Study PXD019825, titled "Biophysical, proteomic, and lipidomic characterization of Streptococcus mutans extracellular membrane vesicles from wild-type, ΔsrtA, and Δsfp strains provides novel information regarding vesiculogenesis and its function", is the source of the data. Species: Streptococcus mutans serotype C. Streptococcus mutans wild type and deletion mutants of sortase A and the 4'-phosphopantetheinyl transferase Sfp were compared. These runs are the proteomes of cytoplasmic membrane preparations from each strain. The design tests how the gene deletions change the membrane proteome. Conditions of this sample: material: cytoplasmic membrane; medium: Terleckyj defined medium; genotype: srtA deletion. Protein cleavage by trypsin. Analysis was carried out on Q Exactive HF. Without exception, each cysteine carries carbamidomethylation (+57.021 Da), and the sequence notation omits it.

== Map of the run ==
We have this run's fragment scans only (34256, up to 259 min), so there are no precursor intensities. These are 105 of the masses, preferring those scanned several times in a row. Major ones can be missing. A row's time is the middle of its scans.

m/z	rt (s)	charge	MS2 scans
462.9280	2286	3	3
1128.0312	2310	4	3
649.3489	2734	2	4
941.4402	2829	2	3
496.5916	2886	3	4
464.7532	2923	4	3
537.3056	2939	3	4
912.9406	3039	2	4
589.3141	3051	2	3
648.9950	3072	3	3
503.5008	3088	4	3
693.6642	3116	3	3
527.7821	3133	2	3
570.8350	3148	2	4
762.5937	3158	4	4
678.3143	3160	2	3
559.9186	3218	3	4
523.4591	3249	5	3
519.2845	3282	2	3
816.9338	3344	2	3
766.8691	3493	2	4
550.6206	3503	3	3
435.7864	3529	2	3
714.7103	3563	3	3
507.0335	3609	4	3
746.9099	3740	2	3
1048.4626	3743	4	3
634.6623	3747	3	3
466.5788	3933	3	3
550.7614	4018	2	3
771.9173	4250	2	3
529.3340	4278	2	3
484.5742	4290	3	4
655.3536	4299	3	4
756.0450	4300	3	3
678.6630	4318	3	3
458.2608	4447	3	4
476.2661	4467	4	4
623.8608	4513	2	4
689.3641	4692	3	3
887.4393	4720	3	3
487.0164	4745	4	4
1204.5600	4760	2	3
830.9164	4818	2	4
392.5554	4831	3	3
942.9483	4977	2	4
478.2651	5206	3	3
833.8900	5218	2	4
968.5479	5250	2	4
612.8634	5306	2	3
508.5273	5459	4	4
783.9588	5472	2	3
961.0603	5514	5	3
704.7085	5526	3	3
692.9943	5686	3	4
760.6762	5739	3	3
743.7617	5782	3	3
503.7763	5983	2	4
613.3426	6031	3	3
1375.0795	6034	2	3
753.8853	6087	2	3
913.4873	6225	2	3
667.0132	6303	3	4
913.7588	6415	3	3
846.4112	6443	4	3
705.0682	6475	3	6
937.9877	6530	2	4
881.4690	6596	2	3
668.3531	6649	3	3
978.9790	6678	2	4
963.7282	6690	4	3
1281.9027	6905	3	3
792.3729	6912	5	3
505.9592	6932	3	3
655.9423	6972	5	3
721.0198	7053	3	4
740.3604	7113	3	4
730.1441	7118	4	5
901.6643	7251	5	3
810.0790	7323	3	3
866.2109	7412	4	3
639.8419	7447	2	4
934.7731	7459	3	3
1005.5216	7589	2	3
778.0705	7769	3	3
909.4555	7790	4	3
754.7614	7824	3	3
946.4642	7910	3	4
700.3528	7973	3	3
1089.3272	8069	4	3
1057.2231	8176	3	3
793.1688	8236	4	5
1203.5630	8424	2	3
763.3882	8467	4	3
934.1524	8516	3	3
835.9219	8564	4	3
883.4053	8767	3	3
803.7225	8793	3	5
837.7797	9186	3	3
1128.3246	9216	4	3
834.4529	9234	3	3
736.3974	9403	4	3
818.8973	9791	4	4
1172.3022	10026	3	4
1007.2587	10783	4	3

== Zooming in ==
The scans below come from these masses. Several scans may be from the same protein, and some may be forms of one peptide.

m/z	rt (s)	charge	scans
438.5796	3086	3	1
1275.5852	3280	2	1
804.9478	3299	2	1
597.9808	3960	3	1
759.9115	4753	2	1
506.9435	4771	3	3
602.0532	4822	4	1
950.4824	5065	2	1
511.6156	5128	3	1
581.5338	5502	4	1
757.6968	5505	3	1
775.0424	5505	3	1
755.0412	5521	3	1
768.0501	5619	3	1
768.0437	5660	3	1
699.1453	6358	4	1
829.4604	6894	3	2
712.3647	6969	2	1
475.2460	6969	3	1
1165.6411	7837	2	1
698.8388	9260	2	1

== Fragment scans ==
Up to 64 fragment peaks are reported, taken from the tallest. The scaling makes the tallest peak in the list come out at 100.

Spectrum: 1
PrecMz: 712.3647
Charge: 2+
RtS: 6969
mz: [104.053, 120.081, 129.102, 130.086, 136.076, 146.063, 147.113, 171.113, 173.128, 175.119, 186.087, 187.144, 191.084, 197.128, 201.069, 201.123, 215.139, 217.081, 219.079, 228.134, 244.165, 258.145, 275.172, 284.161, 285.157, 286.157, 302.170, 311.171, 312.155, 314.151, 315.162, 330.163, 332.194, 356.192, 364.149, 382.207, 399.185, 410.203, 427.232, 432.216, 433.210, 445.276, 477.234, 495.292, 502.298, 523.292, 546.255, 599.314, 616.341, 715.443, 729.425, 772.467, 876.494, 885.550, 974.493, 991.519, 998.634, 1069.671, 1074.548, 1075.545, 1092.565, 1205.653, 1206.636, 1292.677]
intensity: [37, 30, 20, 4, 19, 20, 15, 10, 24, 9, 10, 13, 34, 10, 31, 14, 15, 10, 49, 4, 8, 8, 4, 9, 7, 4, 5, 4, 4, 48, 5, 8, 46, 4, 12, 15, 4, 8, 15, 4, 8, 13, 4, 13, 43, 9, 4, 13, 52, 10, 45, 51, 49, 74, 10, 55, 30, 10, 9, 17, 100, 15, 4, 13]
Sequences that fit:
#1 MSITDFLNGLGQK: near certain
From: Methionyl-tRNA formyltransferase (fmt, Q8DVK4)
Ion assignments: 104.053 = immonium M, 120.081 = immonium F, 129.102 = y1-H2O, 130.086 = y1-NH3, 147.113 = y1, 173.128 = internal SI-CO, 186.087 = internal GQ, 187.144 = internal IT-CO, 191.084 = a2, 197.128 = internal IT-H2O, 201.069 = b2-H2O, 201.123 = internal SI, 215.139 = internal IT, 217.081 = internal TD, 219.079 = b2, 228.134 = internal LN, 258.145 = y2-NH3, 275.172 = y2, 284.161 = internal SIT-H2O, 285.157 = internal LNG, 302.170 = internal SIT, 312.155 = internal ITD-H2O, 314.151 = b3-H2O, 315.162 = y3-NH3, 330.163 = internal ITD, 332.194 = y3, 364.149 = internal TDF, 433.210 = b4, 445.276 = y4, 477.234 = internal ITDF, 502.298 = y5, 599.314 = y6-NH3, 616.341 = y6, 729.425 = y7, 876.494 = y8, 974.493 = y9-NH3, 991.519 = y9, 1075.545 = y10-NH3, 1092.565 = y10, 1205.653 = y11, 1292.677 = y12
Probably mixed in: LGANAILGVSIAVAR/2 at m/z 712.93, with 171.113 = b2, 175.119 = y1, 356.192 = b4, 427.232 = b5, 715.443 = y7, 772.467 = y8, 885.550 = y9, 998.634 = y10, 1069.671 = y11

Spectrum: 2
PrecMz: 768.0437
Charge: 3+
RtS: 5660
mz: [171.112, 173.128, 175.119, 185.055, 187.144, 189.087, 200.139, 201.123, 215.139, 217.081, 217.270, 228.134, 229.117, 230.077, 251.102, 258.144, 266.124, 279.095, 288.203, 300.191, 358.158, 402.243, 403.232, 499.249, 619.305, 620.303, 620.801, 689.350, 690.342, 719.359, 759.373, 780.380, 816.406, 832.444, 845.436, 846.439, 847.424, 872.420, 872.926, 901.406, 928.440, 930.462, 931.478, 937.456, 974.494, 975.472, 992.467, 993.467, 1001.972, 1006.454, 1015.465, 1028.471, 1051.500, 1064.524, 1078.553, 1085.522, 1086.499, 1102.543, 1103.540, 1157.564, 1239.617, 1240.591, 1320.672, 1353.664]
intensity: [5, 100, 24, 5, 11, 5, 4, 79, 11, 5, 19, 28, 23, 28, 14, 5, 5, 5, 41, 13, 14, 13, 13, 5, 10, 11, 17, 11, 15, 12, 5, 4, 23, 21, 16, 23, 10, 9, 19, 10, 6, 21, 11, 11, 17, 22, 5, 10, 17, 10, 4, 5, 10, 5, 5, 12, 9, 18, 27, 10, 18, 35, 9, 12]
Sequences that fit:
#1 SLVEELDYLHQEGVATDN[Deamidated]LR: near certain
From: Adenylosuccinate synthetase (purA, Q8DW14)
Ion assignments: 171.112 = internal VA, 173.128 = a2, 175.119 = y1, 189.087 = internal TD-CO, 201.123 = b2, 217.081 = internal TD, 228.134 = internal GVA, 229.117 = internal VE, 251.102 = internal DY-CO, 266.124 = internal HQ, 279.095 = internal DY, 288.203 = y2, 300.191 = b3, 358.158 = internal VEE, 403.232 = y3, 619.305 = y5, 620.801 = y11^2+, 690.342 = y6, 846.439 = y8, 872.926 = y15^2+, 928.440 = y16-H2O^2+, 937.456 = y16^2+, 975.472 = y9, 993.467 = y17-NH3^2+, 1001.972 = y17^2+, 1051.500 = y18^2+, 1064.524 = b19^2+, 1085.522 = y10-H2O, 1086.499 = y10-NH3, 1103.540 = y10, 1240.591 = y11, 1353.664 = y12

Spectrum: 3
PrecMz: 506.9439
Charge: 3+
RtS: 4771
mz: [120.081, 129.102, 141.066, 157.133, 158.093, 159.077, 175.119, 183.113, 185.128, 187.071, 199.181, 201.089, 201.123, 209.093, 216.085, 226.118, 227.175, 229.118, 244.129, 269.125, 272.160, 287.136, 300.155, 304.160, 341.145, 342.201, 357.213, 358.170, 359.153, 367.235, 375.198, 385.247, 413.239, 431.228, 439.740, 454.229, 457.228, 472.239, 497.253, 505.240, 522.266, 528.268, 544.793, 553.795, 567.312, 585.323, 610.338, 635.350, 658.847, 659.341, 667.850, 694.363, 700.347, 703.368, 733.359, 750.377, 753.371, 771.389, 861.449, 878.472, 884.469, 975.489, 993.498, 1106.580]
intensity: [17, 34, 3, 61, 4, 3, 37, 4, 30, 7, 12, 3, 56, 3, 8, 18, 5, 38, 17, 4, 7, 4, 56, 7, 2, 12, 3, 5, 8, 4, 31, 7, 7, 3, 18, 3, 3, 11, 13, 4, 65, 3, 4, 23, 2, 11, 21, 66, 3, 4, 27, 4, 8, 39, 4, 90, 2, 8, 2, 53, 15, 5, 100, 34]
Sequences that fit:
#1 IADLLDKDIFAER: near certain
From: Adenylosuccinate synthetase (purA, Q8DW14)
Ion assignments: 120.081 = immonium F, 157.133 = a2, 158.093 = y1-NH3, 159.077 = internal AD-CO, 175.119 = y1, 185.128 = b2, 187.071 = internal AD, 199.181 = internal LL-CO, 201.123 = internal DL-CO, 227.175 = internal LL, 229.118 = internal DL, 244.129 = internal DK, 272.160 = a3, 287.136 = y2-NH3, 300.155 = b3, 304.160 = y2, 342.201 = internal DLL, 357.213 = internal LDK, 358.170 = y3-NH3, 359.153 = internal DKD, 375.198 = y3, 385.247 = a4, 413.239 = b4, 431.228 = y7-NH3^2+, 439.740 = y7^2+, 457.228 = internal DLLD, 472.239 = internal LDKD, 497.253 = y8^2+, 505.240 = y4-NH3, 522.266 = y4, 544.793 = y9-H2O^2+, 553.795 = y9^2+, 610.338 = y10^2+, 635.350 = y5, 658.847 = y11-H2O^2+, 659.341 = y11-NH3^2+, 667.850 = y11^2+, 694.363 = y12-H2O^2+, 703.368 = y12^2+, 750.377 = y6, 861.449 = y7-NH3, 878.472 = y7, 884.469 = b8, 975.489 = y8-H2O, 993.498 = y8, 1106.580 = y9

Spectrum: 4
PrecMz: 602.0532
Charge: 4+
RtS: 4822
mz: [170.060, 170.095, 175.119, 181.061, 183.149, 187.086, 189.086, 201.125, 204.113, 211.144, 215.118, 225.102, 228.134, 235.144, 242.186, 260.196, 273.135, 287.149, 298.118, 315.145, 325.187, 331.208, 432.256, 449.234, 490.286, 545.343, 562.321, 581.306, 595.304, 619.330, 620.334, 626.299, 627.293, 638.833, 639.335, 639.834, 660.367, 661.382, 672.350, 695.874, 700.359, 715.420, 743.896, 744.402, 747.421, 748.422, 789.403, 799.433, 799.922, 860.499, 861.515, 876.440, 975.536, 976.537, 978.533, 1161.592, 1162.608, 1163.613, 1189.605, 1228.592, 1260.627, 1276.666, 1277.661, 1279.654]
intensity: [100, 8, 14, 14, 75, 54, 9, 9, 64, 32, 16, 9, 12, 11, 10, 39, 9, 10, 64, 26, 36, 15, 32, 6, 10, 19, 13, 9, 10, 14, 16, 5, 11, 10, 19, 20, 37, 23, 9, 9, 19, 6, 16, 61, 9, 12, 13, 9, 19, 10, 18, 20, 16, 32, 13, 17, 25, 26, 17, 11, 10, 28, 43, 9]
Sequences that fit:
#1 RCKPIYEELPGWSEDITGVR: very likely
From: Adenylosuccinate synthetase (purA, Q8DW14)
Ion assignments: 175.119 = y1, 331.208 = y3, 432.256 = y4, 545.343 = y5, 595.304 = b9^2+, 660.367 = y6, 672.350 = b11^2+, 789.403 = y7, 876.440 = y8, 1189.605 = b9
Probably mixed in: WQPINWDLKETELK/3 at m/z 600.65, with 260.196 = y2, 315.145 = b2, 490.286 = y4, 619.330 = y5, 747.421 = y6, 975.536 = y8

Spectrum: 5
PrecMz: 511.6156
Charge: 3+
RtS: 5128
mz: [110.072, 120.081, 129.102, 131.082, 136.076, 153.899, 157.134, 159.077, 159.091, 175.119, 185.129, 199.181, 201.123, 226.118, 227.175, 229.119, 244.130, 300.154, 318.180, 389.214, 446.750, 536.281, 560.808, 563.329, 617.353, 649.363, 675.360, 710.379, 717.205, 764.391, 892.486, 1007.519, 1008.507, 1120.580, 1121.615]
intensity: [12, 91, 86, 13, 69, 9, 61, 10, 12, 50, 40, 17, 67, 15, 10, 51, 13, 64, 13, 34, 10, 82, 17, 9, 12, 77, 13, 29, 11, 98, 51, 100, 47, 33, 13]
Against scan 3, this peptide measures about 14.02 Da heavier. Shared peaks include scan 3's b2, b3 and y1. Moved by the same mass: that scan's y2 to 318.180, y3 to 389.214, y4 to 536.281, y5 to 649.363, y6 to 764.391.
Sequences that fit:
#1 IADLLDKDIFAE[Methyl]R: very likely
From: Adenylosuccinate synthetase (purA, Q8DW14)
Ion assignments: 120.081 = immonium F, 157.134 = a2, 175.119 = y1, 185.129 = b2, 199.181 = internal LL-CO, 201.123 = internal DL-CO, 227.175 = internal LL, 229.119 = internal DL, 244.130 = internal DK, 300.154 = b3, 318.180 = y2, 389.214 = y3, 446.750 = y7^2+, 536.281 = y4, 560.808 = y9^2+, 617.353 = y10^2+, 649.363 = y5, 710.379 = y12^2+, 764.391 = y6, 892.486 = y7, 1007.519 = y8, 1120.580 = y9

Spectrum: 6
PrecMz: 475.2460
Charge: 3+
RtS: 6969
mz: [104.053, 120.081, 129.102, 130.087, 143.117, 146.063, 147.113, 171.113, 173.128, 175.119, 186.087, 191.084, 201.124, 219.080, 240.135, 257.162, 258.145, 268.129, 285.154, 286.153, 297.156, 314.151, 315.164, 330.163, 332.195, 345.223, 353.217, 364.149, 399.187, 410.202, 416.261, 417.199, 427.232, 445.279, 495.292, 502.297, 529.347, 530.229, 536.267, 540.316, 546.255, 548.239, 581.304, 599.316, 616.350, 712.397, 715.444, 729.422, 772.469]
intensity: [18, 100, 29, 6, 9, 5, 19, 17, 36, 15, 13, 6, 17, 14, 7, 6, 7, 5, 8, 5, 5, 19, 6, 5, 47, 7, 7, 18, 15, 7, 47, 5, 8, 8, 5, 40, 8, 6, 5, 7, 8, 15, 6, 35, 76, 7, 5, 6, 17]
Same neutral mass as scan 1, in a different charge state and at about the same time. The peaks in common include that scan's b2, y1, y3, y4, y5, y6 and y7.
Sequences that fit:
#1 MSITDFLNGLGQK: near certain
From: Methionyl-tRNA formyltransferase (fmt, Q8DVK4)
Ion assignments: 104.053 = immonium M, 120.081 = immonium F, 129.102 = y1-H2O, 130.087 = y1-NH3, 143.117 = internal GL-CO, 147.113 = y1, 171.113 = internal GL, 173.128 = internal SI-CO, 186.087 = internal GQ, 191.084 = a2, 201.124 = internal SI, 219.080 = b2, 257.162 = y2-H2O, 258.145 = y2-NH3, 285.154 = internal LNG, 314.151 = b3-H2O, 315.164 = y3-NH3, 332.195 = y3, 364.149 = internal TDF, 417.199 = internal SITD, 445.279 = y4, 502.297 = y5, 530.229 = b5-H2O, 548.239 = b5, 599.316 = y6-NH3, 616.350 = y6, 712.397 = y7-NH3, 729.422 = y7

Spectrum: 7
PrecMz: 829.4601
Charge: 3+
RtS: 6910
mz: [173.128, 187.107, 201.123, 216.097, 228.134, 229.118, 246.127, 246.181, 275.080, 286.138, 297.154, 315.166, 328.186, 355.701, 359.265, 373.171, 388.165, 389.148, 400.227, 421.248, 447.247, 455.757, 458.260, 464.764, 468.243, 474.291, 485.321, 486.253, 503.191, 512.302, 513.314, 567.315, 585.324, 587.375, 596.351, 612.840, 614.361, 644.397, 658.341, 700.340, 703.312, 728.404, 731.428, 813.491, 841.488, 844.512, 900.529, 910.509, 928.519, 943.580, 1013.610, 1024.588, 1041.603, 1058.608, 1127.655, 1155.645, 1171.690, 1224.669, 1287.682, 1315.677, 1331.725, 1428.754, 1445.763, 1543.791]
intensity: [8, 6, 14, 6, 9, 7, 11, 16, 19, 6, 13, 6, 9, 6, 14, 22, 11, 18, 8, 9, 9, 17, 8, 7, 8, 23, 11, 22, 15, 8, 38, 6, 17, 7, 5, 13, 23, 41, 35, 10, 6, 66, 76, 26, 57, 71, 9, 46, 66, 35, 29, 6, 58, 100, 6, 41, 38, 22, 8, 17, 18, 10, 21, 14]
Sequences that fit:
#1 RVSGITNLSLNCIDVLSGLDIVK: near certain
From: Adenylosuccinate synthetase (purA, Q8DW14)
Ion assignments: 173.128 = internal LS-CO, 187.107 = internal VS, 201.123 = internal LS, 216.097 = internal TN, 228.134 = internal NL, 229.118 = internal ID, 246.181 = y2, 275.080 = internal NC, 286.138 = internal GLD, 297.154 = internal NLS-H2O, 315.166 = internal NLS, 328.186 = internal IDV, 355.701 = b7-H2O^2+, 359.265 = y3, 373.171 = internal SGLD, 388.165 = internal LNC, 389.148 = internal CID, 400.227 = b4, 421.248 = b8^2+, 455.757 = b9-H2O^2+, 464.764 = b9^2+, 474.291 = y4, 485.321 = a5, 503.191 = internal NCID, 512.302 = b10-H2O^2+, 513.314 = b5, 587.375 = y5, 596.351 = b6-H2O, 614.361 = b6, 644.397 = y6, 658.341 = b12^2+, 728.404 = b7, 731.428 = y7, 813.491 = a8, 841.488 = b8, 844.512 = y8, 900.529 = a9, 910.509 = b9-H2O, 928.519 = b9, 943.580 = y9, 1013.610 = a10, 1041.603 = b10, 1058.608 = y10, 1127.655 = a11, 1155.645 = b11, 1171.690 = y11, 1287.682 = a12, 1315.677 = b12, 1331.725 = y12, 1428.754 = b13, 1445.763 = y13, 1543.791 = b14

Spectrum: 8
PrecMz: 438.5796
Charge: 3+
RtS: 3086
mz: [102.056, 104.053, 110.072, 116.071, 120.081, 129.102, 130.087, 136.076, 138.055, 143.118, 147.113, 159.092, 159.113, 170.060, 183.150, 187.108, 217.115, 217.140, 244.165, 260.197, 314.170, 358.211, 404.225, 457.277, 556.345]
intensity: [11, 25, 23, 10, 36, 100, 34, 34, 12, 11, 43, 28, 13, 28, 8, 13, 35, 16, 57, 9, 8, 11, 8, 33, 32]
Sequences that fit:
#1 VSVIGNGMVVNPK: near certain
From: Adenylosuccinate synthetase (purA, Q8DW14)
Ion assignments: 104.053 = immonium M, 129.102 = y1-H2O, 130.087 = y1-NH3, 147.113 = y1, 159.113 = a2, 187.108 = b2, 244.165 = y2, 358.211 = y3, 457.277 = y4, 556.345 = y5

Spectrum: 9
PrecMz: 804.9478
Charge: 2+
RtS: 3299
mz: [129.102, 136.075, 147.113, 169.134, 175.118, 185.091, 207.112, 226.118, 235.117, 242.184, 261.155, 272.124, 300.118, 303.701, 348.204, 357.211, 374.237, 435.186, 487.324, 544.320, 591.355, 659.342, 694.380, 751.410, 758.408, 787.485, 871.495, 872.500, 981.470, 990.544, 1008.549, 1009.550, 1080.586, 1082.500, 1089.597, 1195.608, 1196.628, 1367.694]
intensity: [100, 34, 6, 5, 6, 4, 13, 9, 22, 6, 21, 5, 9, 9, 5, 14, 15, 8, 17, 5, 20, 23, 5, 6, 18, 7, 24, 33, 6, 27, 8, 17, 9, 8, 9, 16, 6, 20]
Sequences that fit:
#1 IKDYVTDTSVILNK: near certain
From: Adenylosuccinate synthetase (purA, Q8DW14)
Ion assignments: 129.102 = y1-H2O, 136.075 = immonium Y, 147.113 = y1, 242.184 = b2, 261.155 = y2, 357.211 = b3, 374.237 = y3, 487.324 = y4, 871.495 = y8-H2O, 990.544 = y9, 1089.597 = y10, 1367.694 = y12
Probably mixed in: SPDLDAHLVGENIAR/2 at m/z 803.91, with 175.118 = y1, 185.091 = b2, 300.118 = b3, 659.342 = y6, 758.408 = y7, 1008.549 = y9

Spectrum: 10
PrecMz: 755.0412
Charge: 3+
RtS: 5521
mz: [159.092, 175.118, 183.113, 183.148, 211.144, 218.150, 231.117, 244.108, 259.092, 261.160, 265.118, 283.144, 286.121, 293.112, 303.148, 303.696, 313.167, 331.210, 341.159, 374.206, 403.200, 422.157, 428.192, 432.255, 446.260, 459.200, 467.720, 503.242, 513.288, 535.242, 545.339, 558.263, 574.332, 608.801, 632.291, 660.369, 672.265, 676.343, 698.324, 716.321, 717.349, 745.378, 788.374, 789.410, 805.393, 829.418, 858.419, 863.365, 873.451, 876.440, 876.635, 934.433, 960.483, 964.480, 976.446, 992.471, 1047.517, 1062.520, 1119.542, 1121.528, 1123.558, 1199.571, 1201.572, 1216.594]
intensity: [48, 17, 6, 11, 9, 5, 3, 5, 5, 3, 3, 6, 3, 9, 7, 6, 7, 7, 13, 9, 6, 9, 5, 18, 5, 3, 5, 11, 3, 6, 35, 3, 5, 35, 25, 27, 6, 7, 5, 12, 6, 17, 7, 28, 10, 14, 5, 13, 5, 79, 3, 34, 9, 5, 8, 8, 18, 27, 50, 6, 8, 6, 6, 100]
Relative to scan 4, the neutral mass is about 142.08 Da lighter. The peaks in common include that scan's y1, y3, y4, y5, y6, y7 and y8. Shifted by that mass: scan 4's b9 to 1047.517 (b8 here).
Sequences that fit:
#1 CK[Methyl]PIYEELPGWSEDITGVR: very likely
From: Adenylosuccinate synthetase (purA, Q8DW14)
Ion assignments: 159.092 = immonium W, 175.118 = y1, 183.148 = internal PI-CO, 211.144 = internal PI, 244.108 = internal GW, 259.092 = internal EE, 265.118 = internal YE-CO, 286.121 = b2-NH3, 293.112 = internal YE, 303.148 = b2, 331.210 = y3, 341.159 = internal PGW, 374.206 = internal PIY, 403.200 = b6^2+, 422.157 = internal YEE, 428.192 = internal PGWS, 432.255 = y4, 467.720 = b7^2+, 513.288 = b4, 535.242 = internal IYEE, 545.339 = y5, 608.801 = y11^2+, 632.291 = internal PIYEE, 660.369 = y6, 672.265 = internal PGWSED, 676.343 = b5, 745.378 = internal PIYEEL, 789.410 = y7, 805.393 = b6, 876.440 = y8, 934.433 = b7, 1047.517 = b8, 1062.520 = y9, 1119.542 = y10, 1199.571 = y11-NH3, 1216.594 = y11

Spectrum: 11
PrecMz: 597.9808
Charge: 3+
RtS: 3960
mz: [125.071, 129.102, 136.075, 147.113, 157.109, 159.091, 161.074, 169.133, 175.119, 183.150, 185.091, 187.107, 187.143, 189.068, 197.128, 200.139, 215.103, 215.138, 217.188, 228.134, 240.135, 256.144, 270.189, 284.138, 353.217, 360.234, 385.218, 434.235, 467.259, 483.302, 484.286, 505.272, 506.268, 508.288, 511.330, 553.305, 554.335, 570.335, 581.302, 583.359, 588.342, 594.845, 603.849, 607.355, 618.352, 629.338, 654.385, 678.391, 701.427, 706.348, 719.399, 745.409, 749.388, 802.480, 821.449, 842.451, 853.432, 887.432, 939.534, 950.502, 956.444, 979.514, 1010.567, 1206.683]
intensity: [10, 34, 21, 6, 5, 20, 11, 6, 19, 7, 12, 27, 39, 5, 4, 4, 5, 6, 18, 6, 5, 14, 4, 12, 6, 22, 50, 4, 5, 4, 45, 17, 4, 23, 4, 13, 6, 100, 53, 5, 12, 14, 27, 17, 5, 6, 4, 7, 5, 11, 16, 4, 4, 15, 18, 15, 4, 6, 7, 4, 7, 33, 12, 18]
Sequences that fit:
#1 GMNPWPVAHTLLDGKR: near certain
From: Methionyl-tRNA formyltransferase (fmt, Q8DVK4)
Ion assignments: 157.109 = y1-H2O, 159.091 = immonium W, 161.074 = a2, 175.119 = y1, 189.068 = b2, 360.234 = y3, 506.268 = internal PVAHT, 570.335 = y5-H2O, 588.342 = y5, 594.845 = y11-H2O^2+, 603.849 = y11^2+, 701.427 = y6, 745.409 = y13^2+, 802.480 = y7, 939.534 = y8, 1010.567 = y9, 1206.683 = y11

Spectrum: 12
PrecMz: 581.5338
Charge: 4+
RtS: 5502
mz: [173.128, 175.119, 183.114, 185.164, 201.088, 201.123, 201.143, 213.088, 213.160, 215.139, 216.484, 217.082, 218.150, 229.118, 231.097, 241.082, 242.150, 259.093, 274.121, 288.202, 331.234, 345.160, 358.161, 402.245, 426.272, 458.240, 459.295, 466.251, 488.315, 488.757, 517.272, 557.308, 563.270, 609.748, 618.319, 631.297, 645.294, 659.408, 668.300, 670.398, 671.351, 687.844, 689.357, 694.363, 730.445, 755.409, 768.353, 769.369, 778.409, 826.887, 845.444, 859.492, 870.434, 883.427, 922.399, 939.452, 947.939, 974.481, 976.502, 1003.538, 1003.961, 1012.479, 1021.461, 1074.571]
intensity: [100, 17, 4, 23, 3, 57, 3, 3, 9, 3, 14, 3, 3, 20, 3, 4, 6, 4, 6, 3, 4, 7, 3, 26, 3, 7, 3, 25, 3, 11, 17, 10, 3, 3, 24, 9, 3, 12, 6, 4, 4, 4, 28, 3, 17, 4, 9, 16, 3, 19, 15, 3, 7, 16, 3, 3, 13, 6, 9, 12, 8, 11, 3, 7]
Compared with scan 2, the neutral mass is about 21.00 Da heavier. Shared peaks include scan 2's b2, y1 and y2. Shifted by that mass, divided by the ion's charge: scan 2's y11^2+ to 631.297, y15^2+ to 883.427, y16^2+ to 947.939.
Sequences that fit:
#1 SLVEELDYLHQEGVATDNLR + a sodium ion in place of a proton (+21.982 Da) (site open): very likely
From: Adenylosuccinate synthetase (purA, Q8DW14)
Ion assignments: 173.128 = a2, 175.119 = y1, 183.114 = b2-H2O, 185.164 = internal LV-CO, 201.123 = b2, 213.160 = internal LV, 217.082 = internal TD, 229.118 = internal VE, 231.097 = internal EE-CO, 241.082 = internal EE-H2O, 259.093 = internal EE, 288.202 = y2, 358.161 = internal VEE, 402.245 = y3, 517.272 = y4, 618.319 = y5, 631.297 = y11^2+, 687.844 = y12^2+, 689.357 = y6, 768.353 = b13^2+, 769.369 = y13^2+, 826.887 = y14^2+, 845.444 = y8, 883.427 = y15^2+, 947.939 = y16^2+, 1003.961 = y17-NH3^2+

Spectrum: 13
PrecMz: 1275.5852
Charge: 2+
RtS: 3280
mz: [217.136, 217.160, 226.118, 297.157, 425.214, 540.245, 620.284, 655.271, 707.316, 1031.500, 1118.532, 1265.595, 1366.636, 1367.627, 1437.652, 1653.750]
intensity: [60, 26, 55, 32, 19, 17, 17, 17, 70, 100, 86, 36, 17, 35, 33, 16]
Sequences that fit:
#1 IEPQAQDDSQATFSPNISSQEEK isolated at M+1: likely
#2 IEPQAQDDSQ[Deamidated]ATFSPNISSQEEK: long shot
The 1 Da shift has two readings: isotope or deamidation.
From: Methionyl-tRNA formyltransferase (fmt, Q8DVK4)
Ion assignments, taking the likeliest candidate: 226.118 = internal PQ, 297.157 = internal PQA, 425.214 = internal PQAQ, 620.284 = y5, 707.316 = y6, 1031.500 = y9, 1118.532 = y10, 1265.595 = y11, 1366.636 = y12, 1437.652 = y13

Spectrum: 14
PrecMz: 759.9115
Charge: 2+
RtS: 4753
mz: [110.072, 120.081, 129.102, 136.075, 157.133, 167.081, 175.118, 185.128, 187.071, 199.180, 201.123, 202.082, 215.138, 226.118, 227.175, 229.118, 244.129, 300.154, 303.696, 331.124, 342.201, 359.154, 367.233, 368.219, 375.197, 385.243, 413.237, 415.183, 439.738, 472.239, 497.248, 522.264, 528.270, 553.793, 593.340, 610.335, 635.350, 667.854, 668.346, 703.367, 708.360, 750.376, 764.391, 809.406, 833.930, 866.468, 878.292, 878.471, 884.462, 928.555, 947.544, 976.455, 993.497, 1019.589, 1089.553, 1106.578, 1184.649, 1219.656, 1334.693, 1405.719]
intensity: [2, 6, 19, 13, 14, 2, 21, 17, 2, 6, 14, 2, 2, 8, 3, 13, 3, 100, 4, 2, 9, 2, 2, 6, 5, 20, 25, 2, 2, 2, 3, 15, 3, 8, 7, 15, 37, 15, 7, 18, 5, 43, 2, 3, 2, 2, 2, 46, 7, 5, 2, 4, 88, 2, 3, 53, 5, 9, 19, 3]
Same neutral mass as scan 3, at another charge and at about the same time. Recurring here: that scan's y7^2+, y8, y8^2+, y9, y9^2+, y10^2+, y11^2+ and y12^2+.
Sequences that fit:
#1 IADLLDKDIFAER: near certain
From: Adenylosuccinate synthetase (purA, Q8DW14)
Ion assignments: 120.081 = immonium F, 157.133 = a2, 175.118 = y1, 185.128 = b2, 187.071 = internal AD, 199.180 = internal LL-CO, 201.123 = internal DL-CO, 227.175 = internal LL, 229.118 = internal DL, 244.129 = internal DK, 300.154 = b3, 342.201 = internal DLL, 359.154 = internal DKD, 375.197 = y3, 385.243 = a4, 413.237 = b4, 439.738 = y7^2+, 472.239 = internal LDKD, 497.248 = y8^2+, 522.264 = y4, 553.793 = y9^2+, 610.335 = y10^2+, 635.350 = y5, 667.854 = y11^2+, 703.367 = y12^2+, 750.376 = y6, 878.471 = y7, 884.462 = b8, 993.497 = y8, 1089.553 = y9-NH3, 1106.578 = y9, 1219.656 = y10, 1334.693 = y11, 1405.719 = y12

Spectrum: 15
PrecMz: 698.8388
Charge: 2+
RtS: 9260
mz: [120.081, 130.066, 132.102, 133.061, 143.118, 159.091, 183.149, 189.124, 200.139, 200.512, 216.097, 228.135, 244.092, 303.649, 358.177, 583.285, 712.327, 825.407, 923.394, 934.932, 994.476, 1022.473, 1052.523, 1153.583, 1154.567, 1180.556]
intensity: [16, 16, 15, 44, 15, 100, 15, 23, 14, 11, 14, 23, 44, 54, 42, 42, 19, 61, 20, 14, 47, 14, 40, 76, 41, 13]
Sequences that fit:
#1 DQTNILESVWGL with a sodium ion in place of a proton (+21.982 Da) (unlocalised): very likely
From: Adenylosuccinate synthetase (purA, Q8DW14)
Ion assignments: 132.102 = y1, 159.091 = immonium W, 189.124 = y2, 200.139 = internal NI-CO, 216.097 = a2, 228.135 = internal NI, 244.092 = b2, 712.327 = y6, 825.407 = y7, 923.394 = b8, 994.476 = a9, 1022.473 = b9, 1052.523 = y9, 1153.583 = y10

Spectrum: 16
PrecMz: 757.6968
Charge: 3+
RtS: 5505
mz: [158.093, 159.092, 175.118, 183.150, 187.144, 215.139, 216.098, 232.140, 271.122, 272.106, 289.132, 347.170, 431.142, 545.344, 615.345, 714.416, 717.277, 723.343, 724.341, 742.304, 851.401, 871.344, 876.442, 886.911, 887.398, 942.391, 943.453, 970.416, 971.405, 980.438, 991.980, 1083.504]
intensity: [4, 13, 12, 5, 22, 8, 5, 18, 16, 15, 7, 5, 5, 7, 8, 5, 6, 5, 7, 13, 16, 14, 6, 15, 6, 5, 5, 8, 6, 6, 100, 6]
Sequences that fit:
#1 CKPIYEELPGWSEDITGVR, carrying a sodium ion in place of a proton (+21.982 Da) at an undetermined site: toss-up
From: Adenylosuccinate synthetase (purA, Q8DW14), if the peptide is right
Ion assignments: 158.093 = y1-NH3, 159.092 = immonium W, 175.118 = y1, 187.144 = internal IT-CO, 215.139 = internal IT, 271.122 = b2-H2O, 272.106 = b2-NH3, 289.132 = b2, 545.344 = y5, 876.442 = y8, 886.911 = y15^2+, 942.391 = b7, 943.453 = y16^2+, 991.980 = y17^2+

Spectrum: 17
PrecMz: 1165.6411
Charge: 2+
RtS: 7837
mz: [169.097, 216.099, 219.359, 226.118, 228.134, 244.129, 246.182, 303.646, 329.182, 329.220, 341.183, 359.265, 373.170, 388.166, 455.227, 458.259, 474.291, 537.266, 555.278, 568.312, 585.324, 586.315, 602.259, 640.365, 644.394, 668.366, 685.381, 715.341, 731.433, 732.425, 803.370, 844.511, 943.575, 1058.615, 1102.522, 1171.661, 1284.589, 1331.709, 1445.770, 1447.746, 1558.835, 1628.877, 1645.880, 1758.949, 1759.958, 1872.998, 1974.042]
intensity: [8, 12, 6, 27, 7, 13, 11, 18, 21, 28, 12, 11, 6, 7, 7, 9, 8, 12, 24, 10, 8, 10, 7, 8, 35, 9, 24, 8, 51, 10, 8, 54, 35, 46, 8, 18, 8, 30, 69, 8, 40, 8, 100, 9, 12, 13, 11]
Relative to scan 7, this peptide measures about 156.09 Da lighter. The peaks in common include that scan's y4, y6, y7, y8, y9, y10, y12 and y13. Shifted by that mass: that scan's b4 to 244.129 (b3 here), b6 to 458.259 (b5 here), b8 to 685.381 (b7 here).
Sequences that fit:
#1 VSGITNLSLNCIDVLSGLDIVK: near certain
From: Adenylosuccinate synthetase (purA, Q8DW14)
Ion assignments: 169.097 = b2-H2O, 216.099 = internal TN, 226.118 = b3-H2O, 228.134 = internal NL, 244.129 = b3, 246.182 = y2, 329.182 = internal ITN, 359.265 = y3, 373.170 = internal SGLD, 388.166 = internal LNC, 458.259 = b5, 474.291 = y4, 555.278 = b6-NH3, 644.394 = y6, 668.366 = b7-NH3, 685.381 = b7, 731.433 = y7, 844.511 = y8, 943.575 = y9, 1058.615 = y10, 1331.709 = y12, 1445.770 = y13, 1558.835 = y14, 1628.877 = y15-NH3, 1645.880 = y15, 1758.949 = y16, 1759.958 = y16 13C, 1872.998 = y17, 1974.042 = y18

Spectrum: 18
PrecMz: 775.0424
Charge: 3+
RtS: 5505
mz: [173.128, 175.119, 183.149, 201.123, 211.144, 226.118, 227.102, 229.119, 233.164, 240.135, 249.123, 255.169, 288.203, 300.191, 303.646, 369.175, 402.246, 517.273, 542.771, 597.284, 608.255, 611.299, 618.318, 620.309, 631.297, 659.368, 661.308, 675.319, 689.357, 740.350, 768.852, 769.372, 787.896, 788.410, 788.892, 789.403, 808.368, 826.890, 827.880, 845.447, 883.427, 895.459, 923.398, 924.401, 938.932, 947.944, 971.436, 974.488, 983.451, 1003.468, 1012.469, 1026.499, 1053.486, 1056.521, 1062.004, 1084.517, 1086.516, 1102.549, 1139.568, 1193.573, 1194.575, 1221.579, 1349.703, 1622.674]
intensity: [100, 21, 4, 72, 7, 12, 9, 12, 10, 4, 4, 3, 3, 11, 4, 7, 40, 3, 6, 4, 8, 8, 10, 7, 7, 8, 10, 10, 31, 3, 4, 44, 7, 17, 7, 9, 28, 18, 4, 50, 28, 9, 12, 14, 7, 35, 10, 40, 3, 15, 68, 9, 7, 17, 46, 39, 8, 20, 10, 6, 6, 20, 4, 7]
Same neutral mass as scan 12, in a different charge state and at about the same time. A modification may sit on another residue here, which would move the fragments between the two sites. Recurring here: that scan's y3, y4, y5, y6, y8, y14^2+, y15^2+ and y16^2+.
Sequences that fit:
#1 SLVEELDYLHQEGVATDNLR and a sodium ion in place of a proton (+21.982 Da), position not fixed by the fragments: very likely
From: Adenylosuccinate synthetase (purA, Q8DW14)
Ion assignments: 173.128 = a2, 175.119 = y1, 201.123 = b2, 229.119 = internal VE, 288.203 = y2, 300.191 = b3, 402.246 = y3, 517.273 = y4, 542.771 = y10-H2O^2+, 618.318 = y5, 620.309 = y11^2+, 675.319 = b11^2+, 689.357 = y6, 769.372 = p-NH3^3+, 808.368 = b7, 826.890 = y14^2+, 845.447 = y8, 883.427 = y15^2+, 938.932 = y16-H2O^2+, 947.944 = y16^2+, 971.436 = b8, 974.488 = y9, 1003.468 = y17-H2O^2+, 1012.469 = y17^2+, 1053.486 = y18-NH3^2+, 1056.521 = a9, 1062.004 = y18^2+, 1084.517 = b9, 1102.549 = y10, 1193.573 = a10, 1194.575 = a10 13C, 1221.579 = b10

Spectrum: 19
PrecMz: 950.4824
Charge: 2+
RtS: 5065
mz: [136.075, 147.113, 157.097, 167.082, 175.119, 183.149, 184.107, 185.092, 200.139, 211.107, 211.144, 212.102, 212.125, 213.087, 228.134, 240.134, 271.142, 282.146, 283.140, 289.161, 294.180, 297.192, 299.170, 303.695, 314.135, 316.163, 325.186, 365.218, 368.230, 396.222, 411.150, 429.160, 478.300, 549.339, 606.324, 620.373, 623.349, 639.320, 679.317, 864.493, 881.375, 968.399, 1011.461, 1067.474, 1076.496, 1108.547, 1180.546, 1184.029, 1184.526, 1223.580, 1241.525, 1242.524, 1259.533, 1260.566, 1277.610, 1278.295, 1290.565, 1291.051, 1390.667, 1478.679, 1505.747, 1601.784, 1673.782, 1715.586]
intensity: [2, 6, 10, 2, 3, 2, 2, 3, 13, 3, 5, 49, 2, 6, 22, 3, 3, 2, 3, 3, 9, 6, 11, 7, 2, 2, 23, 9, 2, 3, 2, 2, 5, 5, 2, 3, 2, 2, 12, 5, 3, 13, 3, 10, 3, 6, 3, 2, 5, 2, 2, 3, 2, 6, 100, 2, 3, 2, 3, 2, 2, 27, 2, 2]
Sequences that fit:
#1 NLAPNIPIVSSDNFEGGR: near certain
From: Sucrose operon repressor (scrR, Q54430)
Ion assignments: 175.119 = y1, 183.149 = internal IP-CO, 184.107 = internal PN-CO, 200.139 = a2, 211.107 = b2-NH3, 211.144 = internal IP, 212.102 = internal PN, 228.134 = b2, 282.146 = b3-NH3, 283.140 = internal APN, 289.161 = y3, 299.170 = b3, 325.186 = internal PNI, 368.230 = a4, 396.222 = b4, 606.324 = b6-NH3, 623.349 = b6, 679.317 = y6, 881.375 = y8, 968.399 = y9, 1067.474 = y10, 1180.546 = y11, 1277.610 = y12, 1601.784 = y15

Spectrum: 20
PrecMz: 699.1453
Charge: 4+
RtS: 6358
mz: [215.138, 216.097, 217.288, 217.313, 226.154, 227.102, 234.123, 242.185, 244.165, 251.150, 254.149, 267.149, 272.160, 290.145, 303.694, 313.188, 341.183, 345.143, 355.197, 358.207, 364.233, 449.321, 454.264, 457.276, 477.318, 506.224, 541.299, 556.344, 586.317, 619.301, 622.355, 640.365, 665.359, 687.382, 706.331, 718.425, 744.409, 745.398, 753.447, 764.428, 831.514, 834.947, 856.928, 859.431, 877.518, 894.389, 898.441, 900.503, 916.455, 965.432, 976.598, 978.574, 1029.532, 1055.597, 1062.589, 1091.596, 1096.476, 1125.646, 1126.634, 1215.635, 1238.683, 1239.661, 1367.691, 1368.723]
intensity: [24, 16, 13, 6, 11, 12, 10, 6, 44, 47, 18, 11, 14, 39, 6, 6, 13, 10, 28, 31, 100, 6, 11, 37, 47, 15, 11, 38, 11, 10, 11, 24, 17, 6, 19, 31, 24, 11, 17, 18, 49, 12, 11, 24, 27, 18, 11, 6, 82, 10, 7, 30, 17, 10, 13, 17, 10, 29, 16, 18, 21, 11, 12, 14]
Compared with scan 8, the neutral mass is about 1479.84 Da heavier. The peaks in common include that scan's y2, y3, y4 and y5.
Sequences that fit:
#1 LHLIPSGIFFPEKVSVIGN[Deamidated]GMVVNPK: very likely
From: Adenylosuccinate synthetase (purA, Q8DW14)
Ion assignments: 226.154 = y2-H2O, 227.102 = internal PE, 244.165 = y2, 251.150 = b2, 313.188 = internal VVN, 341.183 = y3-NH3, 355.197 = internal PEK, 358.207 = y3, 364.233 = b3, 449.321 = a4, 454.264 = internal PEKV, 457.276 = y4, 477.318 = b4, 541.299 = internal PEKVS, 556.344 = y5, 640.365 = internal PEKVSV, 687.382 = y6, 718.425 = b7, 744.409 = y7, 831.514 = b8, 834.947 = y16^2+, 859.431 = y8, 916.455 = y9, 978.574 = b9, 1029.532 = y10, 1125.646 = b10, 1215.635 = y12

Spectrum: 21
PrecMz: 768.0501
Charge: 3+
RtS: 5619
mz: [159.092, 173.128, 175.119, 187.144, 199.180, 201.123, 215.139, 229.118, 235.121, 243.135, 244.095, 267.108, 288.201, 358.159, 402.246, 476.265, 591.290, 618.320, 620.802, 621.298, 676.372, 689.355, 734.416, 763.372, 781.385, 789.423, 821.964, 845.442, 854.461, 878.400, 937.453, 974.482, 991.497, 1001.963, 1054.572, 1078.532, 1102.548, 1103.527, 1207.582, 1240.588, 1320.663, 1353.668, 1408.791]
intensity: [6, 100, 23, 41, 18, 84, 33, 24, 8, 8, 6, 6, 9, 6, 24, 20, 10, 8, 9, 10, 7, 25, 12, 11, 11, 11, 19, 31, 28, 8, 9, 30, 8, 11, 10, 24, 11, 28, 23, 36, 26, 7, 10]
Same precursor as scan 2. A modification may sit on another residue here, which would move the fragments between the two sites. The peaks in common include that scan's y1, y2, y10, y11, y11^2+, y12, y16^2+ and y17^2+.
Sequences that fit:
#1 SLVEELDYLHQ[Deamidated]EGVATDNLR: near certain
From: Adenylosuccinate synthetase (purA, Q8DW14)
Ion assignments: 173.128 = a2, 175.119 = y1, 201.123 = b2, 215.139 = internal EL-CO, 229.118 = internal VE, 243.135 = internal EL, 267.108 = internal HQ[Deamidated], 288.201 = y2, 358.159 = internal VEE, 402.246 = y3, 591.290 = b10-H2O^2+, 618.320 = y5, 620.802 = y11^2+, 621.298 = y11^2+ 13C, 689.355 = y6, 845.442 = y8, 937.453 = y16^2+, 974.482 = y9, 1001.963 = y17^2+, 1103.527 = y10, 1240.588 = y11, 1353.668 = y12

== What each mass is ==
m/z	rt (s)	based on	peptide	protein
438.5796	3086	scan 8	VSVIGNGMVVNPK	purA
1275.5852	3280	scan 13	IEPQAQDDSQATFSPNISSQEEK isolated at M+1 (uncertain)	fmt
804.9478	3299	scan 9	IKDYVTDTSVILNK	purA
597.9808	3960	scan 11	GMNPWPVAHTLLDGKR	fmt
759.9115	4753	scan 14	IADLLDKDIFAER	purA
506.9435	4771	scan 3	IADLLDKDIFAER	purA
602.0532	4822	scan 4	RCKPIYEELPGWSEDITGVR	purA
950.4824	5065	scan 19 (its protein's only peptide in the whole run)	NLAPNIPIVSSDNFEGGR	scrR (rests on one peptide)
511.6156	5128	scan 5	IADLLDKDIFAE[Methyl]R	purA
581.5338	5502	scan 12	SLVEELDYLHQEGVATDNLR plus a sodium ion in place of a proton (+21.982 Da), site not determined	purA
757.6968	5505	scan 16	CKPIYEELPGWSEDITGVR plus a sodium ion in place of a proton (+21.982 Da), site not determined (only a guess)	purA, if the peptide is right
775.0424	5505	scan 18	SLVEELDYLHQEGVATDNLR + a sodium ion in place of a proton (+21.982 Da) (site open)	purA
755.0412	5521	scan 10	CK[Methyl]PIYEELPGWSEDITGVR	purA
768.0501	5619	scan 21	SLVEELDYLHQ[Deamidated]EGVATDNLR	purA
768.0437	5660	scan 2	SLVEELDYLHQEGVATDN[Deamidated]LR	purA
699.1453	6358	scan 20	LHLIPSGIFFPEKVSVIGN[Deamidated]GMVVNPK	purA
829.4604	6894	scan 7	RVSGITNLSLNCIDVLSGLDIVK	purA
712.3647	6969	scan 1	MSITDFLNGLGQK	fmt
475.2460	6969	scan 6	MSITDFLNGLGQK	fmt
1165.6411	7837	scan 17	VSGITNLSLNCIDVLSGLDIVK	purA
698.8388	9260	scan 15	DQTNILESVWGL, carrying a sodium ion in place of a proton (+21.982 Da) at an undetermined site	purA

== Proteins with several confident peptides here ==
- Scans 1, 6, 11 and 13: 3 peptides of Methionyl-tRNA formyltransferase (fmt, Q8DVK4). These scans cover residues 189-211, 227-242 and 290-302 of its 311 residues.
- Scans 2, 3, 4, 5, 7, 8, 9, 10, 12, 14, 15, 17, 18, 20 and 21: 10 peptides of Adenylosuccinate synthetase (purA, Q8DW14). These scans cover residues 52-97, 147-159, 196-209, 319-341, 365-384 and 418-429 of its 429 residues. Scan 16 may belong here too.